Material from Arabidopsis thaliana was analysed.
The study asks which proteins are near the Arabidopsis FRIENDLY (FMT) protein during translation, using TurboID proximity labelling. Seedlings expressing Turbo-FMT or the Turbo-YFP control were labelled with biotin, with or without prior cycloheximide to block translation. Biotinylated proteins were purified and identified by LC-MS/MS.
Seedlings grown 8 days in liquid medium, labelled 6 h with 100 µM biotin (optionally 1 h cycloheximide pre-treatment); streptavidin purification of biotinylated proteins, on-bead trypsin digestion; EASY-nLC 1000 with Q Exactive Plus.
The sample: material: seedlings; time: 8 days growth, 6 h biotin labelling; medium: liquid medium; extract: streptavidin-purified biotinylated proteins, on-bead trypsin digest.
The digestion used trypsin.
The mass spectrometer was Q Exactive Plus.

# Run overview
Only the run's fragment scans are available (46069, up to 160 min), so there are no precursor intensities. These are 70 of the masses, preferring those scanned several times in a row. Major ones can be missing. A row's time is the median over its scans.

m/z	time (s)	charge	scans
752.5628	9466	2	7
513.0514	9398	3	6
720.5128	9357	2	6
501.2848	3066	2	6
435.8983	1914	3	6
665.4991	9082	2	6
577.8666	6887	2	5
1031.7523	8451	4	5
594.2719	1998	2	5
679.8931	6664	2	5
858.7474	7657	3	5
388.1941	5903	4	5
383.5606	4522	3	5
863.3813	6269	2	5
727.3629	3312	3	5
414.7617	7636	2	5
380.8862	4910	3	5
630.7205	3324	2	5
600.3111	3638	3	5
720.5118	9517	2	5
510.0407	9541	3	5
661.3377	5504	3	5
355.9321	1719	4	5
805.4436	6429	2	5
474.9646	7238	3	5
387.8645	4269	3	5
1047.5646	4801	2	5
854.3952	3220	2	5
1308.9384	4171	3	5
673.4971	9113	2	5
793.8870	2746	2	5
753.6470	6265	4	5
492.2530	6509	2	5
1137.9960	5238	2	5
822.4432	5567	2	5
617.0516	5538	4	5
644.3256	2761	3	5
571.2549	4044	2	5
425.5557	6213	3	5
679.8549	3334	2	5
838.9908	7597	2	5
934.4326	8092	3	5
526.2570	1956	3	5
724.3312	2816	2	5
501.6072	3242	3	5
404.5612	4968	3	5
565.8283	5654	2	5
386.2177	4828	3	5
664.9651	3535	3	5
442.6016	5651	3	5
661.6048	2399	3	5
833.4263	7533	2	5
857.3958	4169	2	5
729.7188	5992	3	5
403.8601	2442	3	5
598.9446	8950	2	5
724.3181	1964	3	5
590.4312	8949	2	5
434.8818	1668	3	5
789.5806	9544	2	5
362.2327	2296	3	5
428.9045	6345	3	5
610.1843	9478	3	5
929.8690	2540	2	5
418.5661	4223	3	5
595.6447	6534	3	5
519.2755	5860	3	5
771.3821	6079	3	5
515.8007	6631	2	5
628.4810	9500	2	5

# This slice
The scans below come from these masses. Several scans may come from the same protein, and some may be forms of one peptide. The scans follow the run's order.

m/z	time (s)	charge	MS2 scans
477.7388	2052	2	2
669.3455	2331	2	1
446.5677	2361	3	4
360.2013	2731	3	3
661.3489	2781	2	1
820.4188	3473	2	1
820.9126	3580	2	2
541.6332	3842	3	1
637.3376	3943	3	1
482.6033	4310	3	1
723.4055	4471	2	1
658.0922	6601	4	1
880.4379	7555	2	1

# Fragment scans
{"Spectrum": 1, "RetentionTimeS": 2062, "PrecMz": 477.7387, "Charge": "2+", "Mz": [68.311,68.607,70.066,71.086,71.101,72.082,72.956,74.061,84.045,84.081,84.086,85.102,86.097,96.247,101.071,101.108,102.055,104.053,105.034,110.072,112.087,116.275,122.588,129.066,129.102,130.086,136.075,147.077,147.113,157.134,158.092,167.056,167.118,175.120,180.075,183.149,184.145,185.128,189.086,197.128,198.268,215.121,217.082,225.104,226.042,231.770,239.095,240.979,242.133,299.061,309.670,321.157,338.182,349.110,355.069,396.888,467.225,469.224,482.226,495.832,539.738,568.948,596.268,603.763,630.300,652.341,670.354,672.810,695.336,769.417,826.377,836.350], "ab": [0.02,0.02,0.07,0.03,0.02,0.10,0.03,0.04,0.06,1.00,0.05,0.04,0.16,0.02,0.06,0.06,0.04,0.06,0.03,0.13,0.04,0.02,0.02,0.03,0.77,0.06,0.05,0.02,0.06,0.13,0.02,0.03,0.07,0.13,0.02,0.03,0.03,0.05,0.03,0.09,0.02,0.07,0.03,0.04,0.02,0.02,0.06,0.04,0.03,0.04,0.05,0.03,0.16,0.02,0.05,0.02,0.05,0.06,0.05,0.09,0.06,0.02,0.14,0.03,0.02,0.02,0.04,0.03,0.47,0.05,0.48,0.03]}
Proposed peptide: KMVEEYR
Confidence in the match: 99%
Protein: Phenylalanine ammonia-lyase 2 (PAL2, P45724)
Ions assigned:
72.082  Imm-V
84.045  Imm-E-H2O
84.081  Imm-K-NH3
101.108  a1
102.055  Imm-E
104.053  Imm-M
112.087  Imm-R-NH3
136.075  Imm-Y
158.092  y1-NH3
175.120  y1
242.133  b2-H2O
321.157  y2-NH3
338.182  y2
467.225  y3
469.224  p-NH3++
596.268  y4
695.336  y5
826.377  y6

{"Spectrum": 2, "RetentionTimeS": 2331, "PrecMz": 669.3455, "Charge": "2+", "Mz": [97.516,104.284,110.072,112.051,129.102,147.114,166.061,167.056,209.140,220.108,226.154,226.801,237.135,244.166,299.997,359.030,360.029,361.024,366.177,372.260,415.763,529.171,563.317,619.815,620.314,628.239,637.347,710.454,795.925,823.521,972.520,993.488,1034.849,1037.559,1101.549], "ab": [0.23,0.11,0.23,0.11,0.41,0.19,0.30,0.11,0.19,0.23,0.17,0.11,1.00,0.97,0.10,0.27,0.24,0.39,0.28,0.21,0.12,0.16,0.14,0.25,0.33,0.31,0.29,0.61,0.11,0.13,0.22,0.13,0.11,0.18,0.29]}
Proposed peptide: VHEM[+15.9949]DPLQKPK
Confidence in the match: 99%
Protein: Phenylalanine ammonia-lyase 2 (PAL2, P45724)
Ions assigned:
110.072  Imm-H
129.102  y1-H2O
147.114  y1
209.140  a2
226.154  y2-H2O
237.135  b2
244.166  y2
366.177  b3
372.260  y3
529.171  int HEM[+15.9949]D
619.815  y10++
620.314  y10++ isotope
628.239  b5
637.347  p-CH4SO++
710.454  y6
972.520  y8
1037.559  y9-CH4SO
1101.549  y9

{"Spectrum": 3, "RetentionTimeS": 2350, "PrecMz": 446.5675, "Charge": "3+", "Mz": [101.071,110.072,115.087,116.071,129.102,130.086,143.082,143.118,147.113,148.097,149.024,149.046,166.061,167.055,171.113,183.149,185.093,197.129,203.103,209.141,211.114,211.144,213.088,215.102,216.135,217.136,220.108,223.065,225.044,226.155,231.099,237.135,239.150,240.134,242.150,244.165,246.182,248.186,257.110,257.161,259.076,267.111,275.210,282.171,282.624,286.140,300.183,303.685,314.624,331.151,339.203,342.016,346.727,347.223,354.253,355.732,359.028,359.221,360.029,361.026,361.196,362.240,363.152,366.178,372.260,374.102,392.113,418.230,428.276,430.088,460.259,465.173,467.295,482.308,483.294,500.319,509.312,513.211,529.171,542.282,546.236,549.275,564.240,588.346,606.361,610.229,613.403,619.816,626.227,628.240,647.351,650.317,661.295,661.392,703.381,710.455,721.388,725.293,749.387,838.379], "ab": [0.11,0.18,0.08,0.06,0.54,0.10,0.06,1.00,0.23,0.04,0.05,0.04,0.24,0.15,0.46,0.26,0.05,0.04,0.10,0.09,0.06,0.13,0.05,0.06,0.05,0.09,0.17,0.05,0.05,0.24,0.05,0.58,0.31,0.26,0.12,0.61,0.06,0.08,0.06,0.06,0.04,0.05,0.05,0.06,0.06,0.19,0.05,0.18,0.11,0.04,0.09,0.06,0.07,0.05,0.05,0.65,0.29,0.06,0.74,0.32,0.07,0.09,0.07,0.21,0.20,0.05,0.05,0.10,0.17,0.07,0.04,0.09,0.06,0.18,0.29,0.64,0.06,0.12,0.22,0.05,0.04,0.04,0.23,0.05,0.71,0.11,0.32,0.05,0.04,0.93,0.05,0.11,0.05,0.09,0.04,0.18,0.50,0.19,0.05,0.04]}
The same neutral mass as scan 2, in a different charge state and at about the same time. The peaks in common include that scan's b2, b3, b5, y1, y2, y3, y6 and y10++.
Proposed peptide: VHEM[+15.9949]DPLQKPK
Confidence in the match: 99%
Protein: Phenylalanine ammonia-lyase 2 (PAL2, P45724)
Ions assigned:
101.071  Imm-Q
110.072  Imm-H
129.102  y1-H2O
130.086  y1-NH3
147.113  y1
209.141  a2
226.155  y2-H2O
237.135  b2
242.150  y4-NH3++
244.165  y2
257.110  b4++
314.624  b5++
339.203  int PLQ
354.253  y3-H2O
355.732  y6++
363.152  b6++
366.178  b3
372.260  y3
374.102  int EM[+15.9949]D-H2O
392.113  int EM[+15.9949]D
467.295  int PLQK
482.308  y4-H2O
483.294  y4-NH3
500.319  y4
513.211  b4
529.171  int HEM[+15.9949]D
542.282  y9-H2O++
564.240  b5-CH4SO
610.229  b5-H2O
613.403  y5
619.816  y10++
628.240  b5
661.295  b6-CH4SO
710.455  y6
725.293  b6
838.379  b7

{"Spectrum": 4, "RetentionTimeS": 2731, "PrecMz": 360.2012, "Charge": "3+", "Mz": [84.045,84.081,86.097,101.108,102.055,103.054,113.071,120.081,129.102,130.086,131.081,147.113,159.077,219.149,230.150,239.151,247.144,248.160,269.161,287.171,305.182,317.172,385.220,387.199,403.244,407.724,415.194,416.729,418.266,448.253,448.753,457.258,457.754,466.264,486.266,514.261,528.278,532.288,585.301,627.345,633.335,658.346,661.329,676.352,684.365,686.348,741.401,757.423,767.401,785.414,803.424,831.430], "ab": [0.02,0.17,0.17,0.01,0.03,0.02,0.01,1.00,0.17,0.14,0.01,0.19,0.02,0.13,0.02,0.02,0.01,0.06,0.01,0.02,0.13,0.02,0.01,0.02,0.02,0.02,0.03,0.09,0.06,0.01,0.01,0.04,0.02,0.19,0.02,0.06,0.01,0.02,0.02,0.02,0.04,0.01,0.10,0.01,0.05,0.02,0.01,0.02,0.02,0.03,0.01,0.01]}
Proposed peptide: FVREELGTK
Confidence in the match: 99%
Protein: Phenylalanine ammonia-lyase 2 (PAL2, P45724)
Ions assigned:
84.045  Imm-E-H2O
84.081  Imm-K-NH3
86.097  Imm-L/I
101.108  Imm-K
102.055  Imm-E
120.081  Imm-F
129.102  y1-H2O
130.086  y1-NH3
131.081  int GT-CO
147.113  y1
159.077  int GT
219.149  a2
230.150  y2-H2O
247.144  b2
248.160  y2
287.171  y3-H2O
305.182  y3
385.220  int VRE
403.244  b3
407.724  y7-H2O++
415.194  int REE
416.729  y7++
418.266  y4
457.258  y8-H2O++
457.754  y8-NH3++
466.264  y8++
514.261  int VREE
528.278  int REEL
532.288  b4
633.335  a5
658.346  y6-H2O
661.329  b5
676.352  y6
831.430  b7

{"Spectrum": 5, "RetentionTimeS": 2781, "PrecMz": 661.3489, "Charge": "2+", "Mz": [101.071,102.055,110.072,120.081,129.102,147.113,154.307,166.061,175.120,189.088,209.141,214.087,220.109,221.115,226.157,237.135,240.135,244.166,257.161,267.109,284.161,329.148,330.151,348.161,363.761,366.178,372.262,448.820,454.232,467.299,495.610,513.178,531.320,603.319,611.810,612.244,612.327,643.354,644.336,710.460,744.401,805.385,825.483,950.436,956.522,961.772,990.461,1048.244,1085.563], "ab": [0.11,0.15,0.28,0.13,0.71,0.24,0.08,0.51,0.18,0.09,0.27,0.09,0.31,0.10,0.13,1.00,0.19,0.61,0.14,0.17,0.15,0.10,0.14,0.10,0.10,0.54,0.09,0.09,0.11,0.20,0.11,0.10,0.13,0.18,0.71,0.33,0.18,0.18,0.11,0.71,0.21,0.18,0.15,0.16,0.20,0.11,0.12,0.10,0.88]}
Relative to scan 2, this peptide measures about 15.99 Da lighter. Recurring here: that scan's b2, b3, y1, y2, y3 and y6. Shifted by that mass, divided by the ion's charge: scan 2's b5 to 612.244, y8 to 956.522, y9 to 1085.563, y10++ to 611.810.
Proposed peptide: VHEMDPLQKPK
Confidence in the match: 99%
Protein: Phenylalanine ammonia-lyase 2 (PAL2, P45724)
Ions assigned:
101.071  Imm-Q
102.055  Imm-E
110.072  Imm-H
129.102  y1-H2O
147.113  y1
209.141  a2
226.157  y2-H2O
237.135  b2
244.166  y2
257.161  int QK
267.109  int HE
366.178  b3
372.262  y3
454.232  int DPLQ
467.299  int PLQK
513.178  int HEMD
611.810  y10++
612.244  b5
710.460  y6
825.483  y7
950.436  b8
956.522  y8
1085.563  y9

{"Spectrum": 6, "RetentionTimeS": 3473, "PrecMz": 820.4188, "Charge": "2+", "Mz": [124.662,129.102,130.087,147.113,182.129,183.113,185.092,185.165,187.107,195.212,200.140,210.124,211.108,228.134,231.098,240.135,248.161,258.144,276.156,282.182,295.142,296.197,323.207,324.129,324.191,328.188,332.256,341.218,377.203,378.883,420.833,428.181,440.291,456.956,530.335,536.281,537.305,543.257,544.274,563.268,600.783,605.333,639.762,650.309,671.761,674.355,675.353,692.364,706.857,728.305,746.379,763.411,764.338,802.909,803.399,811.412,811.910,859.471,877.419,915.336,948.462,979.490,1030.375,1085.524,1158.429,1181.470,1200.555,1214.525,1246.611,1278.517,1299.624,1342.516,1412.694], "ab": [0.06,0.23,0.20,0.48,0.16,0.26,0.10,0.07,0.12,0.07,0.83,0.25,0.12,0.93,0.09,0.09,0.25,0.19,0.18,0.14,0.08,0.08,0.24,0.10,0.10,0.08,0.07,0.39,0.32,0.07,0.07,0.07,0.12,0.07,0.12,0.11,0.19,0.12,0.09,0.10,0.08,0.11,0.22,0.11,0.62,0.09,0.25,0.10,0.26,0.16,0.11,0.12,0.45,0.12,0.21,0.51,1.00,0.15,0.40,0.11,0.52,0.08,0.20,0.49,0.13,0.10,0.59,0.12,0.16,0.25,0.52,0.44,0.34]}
Proposed peptide: QVIVDHALSNGETEK
Confidence in the match: 99%
Protein: Phenylalanine ammonia-lyase 2 (PAL2, P45724)
Ions assigned:
129.102  y1-H2O
130.087  y1-NH3
147.113  y1
200.140  a2
210.124  b2-H2O
211.108  b2-NH3
228.134  b2
231.098  int ET
258.144  y2-H2O
276.156  y2
323.207  b3-H2O
324.129  int DHA
324.191  b3-NH3
328.188  int IVD
341.218  b3
377.203  y3
440.291  b4
537.305  b5-H2O
543.257  y10++
563.268  y5
600.783  y11++
650.309  y12++
674.355  b6-H2O
675.353  b6-NH3
692.364  b6
706.857  y13++
746.379  b7-NH3
763.411  b7
764.338  y7
811.412  p-H2O++
811.910  p-NH3++
859.471  b8-NH3
877.419  y8
948.462  y9
1085.524  y10
1200.555  y11
1246.611  b12-NH3
1299.624  y12
1412.694  y13

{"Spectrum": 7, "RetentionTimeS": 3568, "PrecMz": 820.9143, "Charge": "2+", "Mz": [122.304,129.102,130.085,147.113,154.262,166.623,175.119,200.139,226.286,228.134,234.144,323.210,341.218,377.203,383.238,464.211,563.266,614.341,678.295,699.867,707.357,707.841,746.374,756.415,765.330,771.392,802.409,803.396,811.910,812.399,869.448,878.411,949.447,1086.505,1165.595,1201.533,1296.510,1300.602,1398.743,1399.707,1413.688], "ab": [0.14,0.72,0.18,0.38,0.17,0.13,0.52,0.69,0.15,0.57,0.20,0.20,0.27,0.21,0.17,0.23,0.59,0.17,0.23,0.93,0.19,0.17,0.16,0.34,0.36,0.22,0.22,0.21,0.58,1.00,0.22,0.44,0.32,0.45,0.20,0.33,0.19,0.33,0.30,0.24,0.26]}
Compared with scan 6, the neutral mass is about 0.99 Da heavier. Recurring here: scan 6's b2, b3, y1, y3 and y5. Moved by the same mass: scan 6's y7 to 765.330, y8 to 878.411, y9 to 949.447, y10 to 1086.505, y11 to 1201.533.
Proposed peptide: QVIVDHALSN[+0.9840]GETEK
Confidence in the match: 90%
Protein: Phenylalanine ammonia-lyase 2 (PAL2, P45724)
Ions assigned:
129.102  y1-H2O
130.085  y1-NH3
147.113  y1
200.139  a2
228.134  b2
323.210  b3-H2O
341.218  b3
377.203  y3
563.266  y5
678.295  y6
765.330  y7
811.910  p-H2O++
812.399  p-NH3++
878.411  y8
949.447  y9
1086.505  y10
1201.533  y11
1300.602  y12
1413.688  y13

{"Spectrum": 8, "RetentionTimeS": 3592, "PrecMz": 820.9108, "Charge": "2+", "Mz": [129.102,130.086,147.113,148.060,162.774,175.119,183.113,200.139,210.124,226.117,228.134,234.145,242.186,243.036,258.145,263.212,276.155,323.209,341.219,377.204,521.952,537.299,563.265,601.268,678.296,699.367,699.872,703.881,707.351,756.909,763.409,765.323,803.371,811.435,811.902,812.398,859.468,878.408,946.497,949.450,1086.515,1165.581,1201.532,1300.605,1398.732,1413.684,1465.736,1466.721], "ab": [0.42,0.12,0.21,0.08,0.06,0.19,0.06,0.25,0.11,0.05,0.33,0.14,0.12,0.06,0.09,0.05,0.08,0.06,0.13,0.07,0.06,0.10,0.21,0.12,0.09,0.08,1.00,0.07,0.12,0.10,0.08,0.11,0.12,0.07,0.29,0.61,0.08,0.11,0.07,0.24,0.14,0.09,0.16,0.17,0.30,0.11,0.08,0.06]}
Same precursor as scan 7 and at about the same time. The peaks in common include scan 7's y6, y7, y8, y9, y10, y11, y12 and y13.
Proposed peptide: QVIVDHALSN[+0.9840]GETEK
Confidence in the match: 99%
Protein: Phenylalanine ammonia-lyase 2 (PAL2, P45724)
Ions assigned:
129.102  y1-H2O
130.086  y1-NH3
147.113  y1
200.139  a2
210.124  b2-H2O
228.134  b2
258.145  y2-H2O
276.155  y2
323.209  b3-H2O
341.219  b3
377.204  y3
537.299  b5-H2O
563.265  y5
601.268  y11++
678.296  y6
707.351  y13++
763.409  b7
765.323  y7
811.902  p-H2O++
812.398  p-NH3++
859.468  b8-NH3
878.408  y8
946.497  b9-NH3
949.450  y9
1086.515  y10
1201.532  y11
1300.605  y12
1413.684  y13

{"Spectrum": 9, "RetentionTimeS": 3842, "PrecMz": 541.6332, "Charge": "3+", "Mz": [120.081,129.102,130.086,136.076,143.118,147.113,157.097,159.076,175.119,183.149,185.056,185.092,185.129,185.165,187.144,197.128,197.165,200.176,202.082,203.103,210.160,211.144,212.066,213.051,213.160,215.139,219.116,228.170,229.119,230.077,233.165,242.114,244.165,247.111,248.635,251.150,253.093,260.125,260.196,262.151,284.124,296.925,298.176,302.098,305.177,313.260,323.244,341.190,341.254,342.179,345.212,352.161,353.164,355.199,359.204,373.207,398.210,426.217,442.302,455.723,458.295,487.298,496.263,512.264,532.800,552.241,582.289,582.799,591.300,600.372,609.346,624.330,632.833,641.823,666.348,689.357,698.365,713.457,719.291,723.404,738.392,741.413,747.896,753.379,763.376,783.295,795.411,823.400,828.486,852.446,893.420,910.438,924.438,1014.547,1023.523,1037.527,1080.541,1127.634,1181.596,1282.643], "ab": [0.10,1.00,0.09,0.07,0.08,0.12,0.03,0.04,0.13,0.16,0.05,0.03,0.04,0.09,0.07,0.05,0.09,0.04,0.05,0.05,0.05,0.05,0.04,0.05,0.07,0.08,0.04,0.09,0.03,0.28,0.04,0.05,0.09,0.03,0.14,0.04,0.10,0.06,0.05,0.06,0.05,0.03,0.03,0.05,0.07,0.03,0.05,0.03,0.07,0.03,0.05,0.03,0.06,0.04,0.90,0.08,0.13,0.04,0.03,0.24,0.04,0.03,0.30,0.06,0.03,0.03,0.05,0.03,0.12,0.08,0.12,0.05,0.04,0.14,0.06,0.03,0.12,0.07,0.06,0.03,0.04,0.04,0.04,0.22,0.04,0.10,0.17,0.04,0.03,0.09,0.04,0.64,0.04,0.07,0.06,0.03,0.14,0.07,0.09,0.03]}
Proposed peptide: KVLTTGIN[+0.9840]GELHPSR
Confidence in the match: 99%
Protein: Phenylalanine ammonia-lyase 2 (PAL2, P45724)
Ions assigned:
157.097  int PS-CO
159.076  int TG
175.119  y1
185.092  int PS
185.165  int VL-CO
187.144  int LT-CO
197.128  int LT-H2O
200.176  a2
203.103  int TT
210.160  b2-H2O
211.144  b2-NH3
213.160  int VL
215.139  int LT
228.170  b2
229.119  int IN[+0.9840]
242.114  int TTG-H2O
248.635  y4++
251.150  int LH
260.125  int TTG
262.151  y2
302.098  int N[+0.9840]GE
305.177  y5++
313.260  a3
323.244  b3-H2O
341.190  y3-H2O
341.254  b3
342.179  y3-NH3
359.204  y3
373.207  int LTTG
398.210  y7++
442.302  b4
455.723  y8++
496.263  y4
512.264  y9++
582.289  y11-H2O++
591.300  y11++
600.372  b6
609.346  y5
624.330  b12-NH3++
641.823  y12++
689.357  y13-H2O++
698.365  y13++
713.457  b7
738.392  y6
747.896  y14++
795.411  y7
828.486  b8
910.438  y8
1014.547  b10
1023.523  y9
1080.541  y10
1127.634  b11
1181.596  y11
1282.643  y12

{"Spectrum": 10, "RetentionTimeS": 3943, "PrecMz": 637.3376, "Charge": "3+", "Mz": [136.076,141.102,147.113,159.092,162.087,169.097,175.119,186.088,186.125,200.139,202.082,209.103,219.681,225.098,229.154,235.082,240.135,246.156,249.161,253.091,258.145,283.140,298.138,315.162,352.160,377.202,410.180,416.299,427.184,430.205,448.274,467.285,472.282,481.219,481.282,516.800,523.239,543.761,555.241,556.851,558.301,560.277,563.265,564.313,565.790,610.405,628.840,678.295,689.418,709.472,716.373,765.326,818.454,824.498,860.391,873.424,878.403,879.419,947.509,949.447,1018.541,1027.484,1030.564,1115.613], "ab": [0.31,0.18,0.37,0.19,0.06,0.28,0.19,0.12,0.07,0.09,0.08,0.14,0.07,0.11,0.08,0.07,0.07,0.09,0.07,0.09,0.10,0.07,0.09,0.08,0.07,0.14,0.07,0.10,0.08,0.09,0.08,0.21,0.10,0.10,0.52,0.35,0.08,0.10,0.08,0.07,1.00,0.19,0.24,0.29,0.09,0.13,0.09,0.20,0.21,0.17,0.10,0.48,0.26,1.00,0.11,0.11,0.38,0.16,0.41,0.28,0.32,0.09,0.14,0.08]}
Compared with scan 7, the neutral mass is about 269.18 Da heavier. Shared peaks include scan 7's y1, y3, y5, y6, y7, y8 and y9. Shifted by that mass: scan 7's b3 to 610.405 (b5 here).
Proposed peptide: LRQVIVDHALSN[+0.9840]GETEK
Confidence in the match: 99%
Protein: Phenylalanine ammonia-lyase 2 (PAL2, P45724)
Ions assigned:
147.113  y1
249.161  b4++
258.145  y2-H2O
352.160  int VDH
377.202  y3
481.282  b8++
516.800  b9++
543.761  y10++
563.265  y5
610.405  b5
678.295  y6
709.472  b6
765.326  y7
824.498  b7
860.391  y8-H2O
878.403  y8
949.447  y9

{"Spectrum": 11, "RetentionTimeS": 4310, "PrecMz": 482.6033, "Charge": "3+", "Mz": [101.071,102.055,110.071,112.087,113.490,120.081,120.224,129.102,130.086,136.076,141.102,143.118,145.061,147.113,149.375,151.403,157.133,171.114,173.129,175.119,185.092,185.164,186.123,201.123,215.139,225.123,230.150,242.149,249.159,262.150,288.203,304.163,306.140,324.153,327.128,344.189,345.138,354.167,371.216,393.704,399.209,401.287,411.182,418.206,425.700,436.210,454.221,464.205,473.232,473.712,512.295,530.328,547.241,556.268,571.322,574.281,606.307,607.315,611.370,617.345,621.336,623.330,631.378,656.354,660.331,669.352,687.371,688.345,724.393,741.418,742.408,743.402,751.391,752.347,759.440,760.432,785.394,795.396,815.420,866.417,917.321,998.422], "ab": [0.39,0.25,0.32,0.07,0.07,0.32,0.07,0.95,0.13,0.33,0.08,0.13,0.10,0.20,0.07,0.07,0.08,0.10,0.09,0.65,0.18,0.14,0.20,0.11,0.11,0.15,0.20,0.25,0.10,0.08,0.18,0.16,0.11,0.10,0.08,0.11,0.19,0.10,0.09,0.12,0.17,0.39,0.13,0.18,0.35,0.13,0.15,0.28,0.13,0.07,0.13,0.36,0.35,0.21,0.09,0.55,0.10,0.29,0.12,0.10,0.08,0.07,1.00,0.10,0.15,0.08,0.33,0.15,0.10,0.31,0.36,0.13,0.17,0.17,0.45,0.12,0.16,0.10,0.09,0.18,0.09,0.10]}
Proposed peptide: TKN[+0.9840]GTALQTELIR
Confidence in the match: 95%
Protein: Phenylalanine ammonia-lyase 2 (PAL2, P45724)
Ions assigned:
101.071  Imm-Q
102.055  Imm-E
112.087  Imm-R-NH3
175.119  y1
230.150  b2
288.203  y2
344.189  b7++
345.138  int N[+0.9840]GTA
371.216  y6-H2O++
399.209  b8-H2O++
401.287  y3
530.328  y4
556.268  b6-H2O
574.281  b6
631.378  y5
669.352  b7-H2O
687.371  b7
741.418  y6-H2O
742.408  y6-NH3
759.440  y6
815.420  b8

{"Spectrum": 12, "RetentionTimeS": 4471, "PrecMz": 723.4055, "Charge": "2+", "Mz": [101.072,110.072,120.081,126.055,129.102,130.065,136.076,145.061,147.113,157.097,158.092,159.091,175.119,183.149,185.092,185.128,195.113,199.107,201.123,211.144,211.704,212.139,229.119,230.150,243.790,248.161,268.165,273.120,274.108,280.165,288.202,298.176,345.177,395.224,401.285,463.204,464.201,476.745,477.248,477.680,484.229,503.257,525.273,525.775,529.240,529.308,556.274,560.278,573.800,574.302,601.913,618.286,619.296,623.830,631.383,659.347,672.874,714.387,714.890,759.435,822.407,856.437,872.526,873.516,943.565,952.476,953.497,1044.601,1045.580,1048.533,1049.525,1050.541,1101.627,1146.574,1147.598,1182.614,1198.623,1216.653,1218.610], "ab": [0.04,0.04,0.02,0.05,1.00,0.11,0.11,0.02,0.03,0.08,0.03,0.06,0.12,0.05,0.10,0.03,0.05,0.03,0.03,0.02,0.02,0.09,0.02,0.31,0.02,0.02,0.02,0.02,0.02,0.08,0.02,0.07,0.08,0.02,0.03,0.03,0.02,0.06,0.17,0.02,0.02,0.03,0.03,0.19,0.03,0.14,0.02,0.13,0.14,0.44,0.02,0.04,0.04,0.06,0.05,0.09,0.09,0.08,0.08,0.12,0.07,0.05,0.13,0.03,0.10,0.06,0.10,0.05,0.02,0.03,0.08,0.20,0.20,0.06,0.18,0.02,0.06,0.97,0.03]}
The same neutral mass as scan 11, at another charge, but 3 min later. The peaks in common include scan 11's b2, y1, y2, y3, y5 and y6.
Proposed peptide: TKN[+0.9840]GTALQTELIR
Confidence in the match: 90%
Protein: Phenylalanine ammonia-lyase 2 (PAL2, P45724)
Ions assigned:
101.072  Imm-Q
158.092  y1-NH3
175.119  y1
212.139  b2-H2O
230.150  b2
288.202  y2
345.177  b3
401.285  y3
556.274  b6-H2O
631.383  y5
672.874  y12++
714.387  p-H2O++
714.890  p-NH3++
759.435  y6
872.526  y7
943.565  y8
1044.601  y9
1101.627  y10
1198.623  y11-H2O
1216.653  y11

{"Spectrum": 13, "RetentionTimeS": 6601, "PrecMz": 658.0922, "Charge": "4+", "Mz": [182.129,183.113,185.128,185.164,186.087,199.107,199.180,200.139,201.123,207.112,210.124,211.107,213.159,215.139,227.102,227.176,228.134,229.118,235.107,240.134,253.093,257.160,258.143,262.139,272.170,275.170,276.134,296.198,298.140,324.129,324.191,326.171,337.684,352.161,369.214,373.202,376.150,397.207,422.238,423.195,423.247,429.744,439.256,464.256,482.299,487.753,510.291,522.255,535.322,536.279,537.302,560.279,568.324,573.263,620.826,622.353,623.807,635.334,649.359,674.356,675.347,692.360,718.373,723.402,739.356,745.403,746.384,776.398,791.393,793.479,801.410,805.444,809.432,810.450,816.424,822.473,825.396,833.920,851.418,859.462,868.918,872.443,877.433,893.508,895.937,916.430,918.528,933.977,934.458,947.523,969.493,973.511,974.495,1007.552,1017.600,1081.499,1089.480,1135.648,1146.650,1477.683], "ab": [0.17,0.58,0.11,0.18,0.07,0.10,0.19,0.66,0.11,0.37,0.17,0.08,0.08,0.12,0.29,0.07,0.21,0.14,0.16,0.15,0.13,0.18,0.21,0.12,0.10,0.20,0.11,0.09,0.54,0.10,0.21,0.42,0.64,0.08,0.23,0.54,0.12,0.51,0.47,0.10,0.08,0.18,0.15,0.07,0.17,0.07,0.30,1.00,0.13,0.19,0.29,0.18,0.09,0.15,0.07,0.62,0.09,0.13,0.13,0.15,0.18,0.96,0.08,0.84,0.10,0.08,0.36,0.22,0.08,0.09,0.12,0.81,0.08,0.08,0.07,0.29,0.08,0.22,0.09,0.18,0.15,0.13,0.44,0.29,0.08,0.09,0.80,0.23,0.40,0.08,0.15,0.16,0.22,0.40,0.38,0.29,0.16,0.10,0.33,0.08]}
Proposed peptide: QVIVDHALSN[+0.9840]GETEKNAVTSIFQK
Confidence in the match: 98%
Protein: Phenylalanine ammonia-lyase 2 (PAL2, P45724)
Ions assigned:
183.113  int LS-H2O
185.128  int AL
185.164  int VI-CO
186.087  int NA
200.139  a2
201.123  int LS
210.124  b2-H2O
211.107  b2-NH3
213.159  int VI
228.134  b2
253.093  int DH
257.160  y2-H2O
258.143  y2-NH3
275.170  y2
276.134  int FQ
324.129  int DHA
324.191  b3-NH3
337.684  b6-H2O++
352.161  int VDH
373.202  b7-H2O++
422.238  y3
423.195  int VDHA
429.744  b8-H2O++
535.322  y4
537.302  b5-H2O
568.324  y10++
622.353  y5
623.807  b12-H2O++
674.356  b6-H2O
675.347  b6-NH3
692.360  b6
723.402  y6
745.403  b7-H2O
746.384  b7-NH3
776.398  y14++
801.410  y22+++
805.444  y7-NH3
822.473  y7
825.396  y15-NH3++
833.920  y15++
859.462  b8-NH3
868.918  b16++
877.433  y16++
893.508  y8
895.937  b17-NH3++
933.977  y17++
969.493  y18++
1007.552  y9
1135.648  y10
1477.683  b14-NH3

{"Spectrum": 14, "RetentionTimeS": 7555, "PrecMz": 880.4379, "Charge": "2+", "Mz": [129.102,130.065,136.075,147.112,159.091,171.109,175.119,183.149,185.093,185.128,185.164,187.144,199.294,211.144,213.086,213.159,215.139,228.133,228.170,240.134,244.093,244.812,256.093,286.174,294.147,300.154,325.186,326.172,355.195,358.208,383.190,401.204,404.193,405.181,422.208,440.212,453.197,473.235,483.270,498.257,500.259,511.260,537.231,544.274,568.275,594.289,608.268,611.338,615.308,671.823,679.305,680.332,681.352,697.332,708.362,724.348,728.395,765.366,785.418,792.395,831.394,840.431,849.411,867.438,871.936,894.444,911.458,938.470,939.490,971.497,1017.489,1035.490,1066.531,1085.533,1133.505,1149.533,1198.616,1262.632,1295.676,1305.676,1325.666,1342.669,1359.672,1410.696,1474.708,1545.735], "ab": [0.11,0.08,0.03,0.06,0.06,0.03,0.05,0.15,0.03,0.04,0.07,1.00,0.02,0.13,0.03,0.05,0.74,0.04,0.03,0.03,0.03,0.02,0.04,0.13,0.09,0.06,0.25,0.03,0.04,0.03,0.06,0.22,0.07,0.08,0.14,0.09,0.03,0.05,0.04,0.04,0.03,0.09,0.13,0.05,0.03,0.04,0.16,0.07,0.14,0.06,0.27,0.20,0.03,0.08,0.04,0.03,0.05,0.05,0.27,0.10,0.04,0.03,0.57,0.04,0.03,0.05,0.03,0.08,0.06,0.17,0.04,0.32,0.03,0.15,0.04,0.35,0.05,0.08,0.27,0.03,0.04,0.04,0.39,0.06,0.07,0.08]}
Proposed peptide: TLADPLNWGLAADQM[+15.9949]K
Confidence in the match: 99%
Protein: Phenylalanine ammonia-lyase 2 (PAL2, P45724)
Ions assigned:
129.102  y1-H2O
147.112  y1
159.091  Imm-W
183.149  int PL-CO
185.093  int DP-CO
185.128  int LA
187.144  a2
211.144  int PL
213.086  int DP
215.139  b2
228.133  int LN
244.093  int DQ
286.174  b3
294.147  y2
300.154  int LAD
325.186  int PLN
326.172  int DPL
358.208  y3-CH4SO
383.190  b4-H2O
401.204  b4
404.193  y3-H2O
405.181  y3-NH3
422.208  y3
440.212  int DPLN
473.235  y4-CH4SO
498.257  b5
537.231  y4
544.274  y5-CH4SO
608.268  y5
611.338  b6
615.308  y6-CH4SO
671.823  y12-NH3++
679.305  y6
680.332  y12++
708.362  b7-NH3
728.395  y7-CH4SO
785.418  y8-CH4SO
792.395  y7
831.394  y8-H2O
849.411  y8
894.444  b8-NH3
911.458  b8
971.497  y9-CH4SO
1017.489  y9-H2O
1035.490  y9
1085.533  y10-CH4SO
1149.533  y10
1198.616  y11-CH4SO
1262.632  y11
1295.676  y12-CH4SO
1359.672  y12
1410.696  y13-CH4SO
1474.708  y13
1545.735  y14

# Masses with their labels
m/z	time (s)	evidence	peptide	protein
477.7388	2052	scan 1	KMVEEYR	PAL2
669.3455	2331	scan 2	VHEM[+15.9949]DPLQKPK	PAL2
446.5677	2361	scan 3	VHEM[+15.9949]DPLQKPK	PAL2
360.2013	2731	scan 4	FVREELGTK	PAL2
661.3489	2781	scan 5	VHEMDPLQKPK	PAL2
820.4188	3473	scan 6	QVIVDHALSNGETEK	PAL2
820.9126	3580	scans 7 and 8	QVIVDHALSN[+0.9840]GETEK	PAL2
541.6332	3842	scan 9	KVLTTGIN[+0.9840]GELHPSR	PAL2
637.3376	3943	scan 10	LRQVIVDHALSN[+0.9840]GETEK	PAL2
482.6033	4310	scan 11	TKN[+0.9840]GTALQTELIR	PAL2
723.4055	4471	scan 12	TKN[+0.9840]GTALQTELIR	PAL2
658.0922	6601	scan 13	QVIVDHALSN[+0.9840]GETEKNAVTSIFQK	PAL2
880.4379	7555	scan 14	TLADPLNWGLAADQM[+15.9949]K	PAL2

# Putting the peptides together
- Scans 1, 2, 3, 4, 5, 6, 7, 8, 9, 10, 11, 12, 13 and 14: 9 peptides of Phenylalanine ammonia-lyase 2 (PAL2, P45724). These scans cover residues 23-38, 47-53, 123-135, 338-348, 547-561, 594-619 and 664-672 of its 717 residues.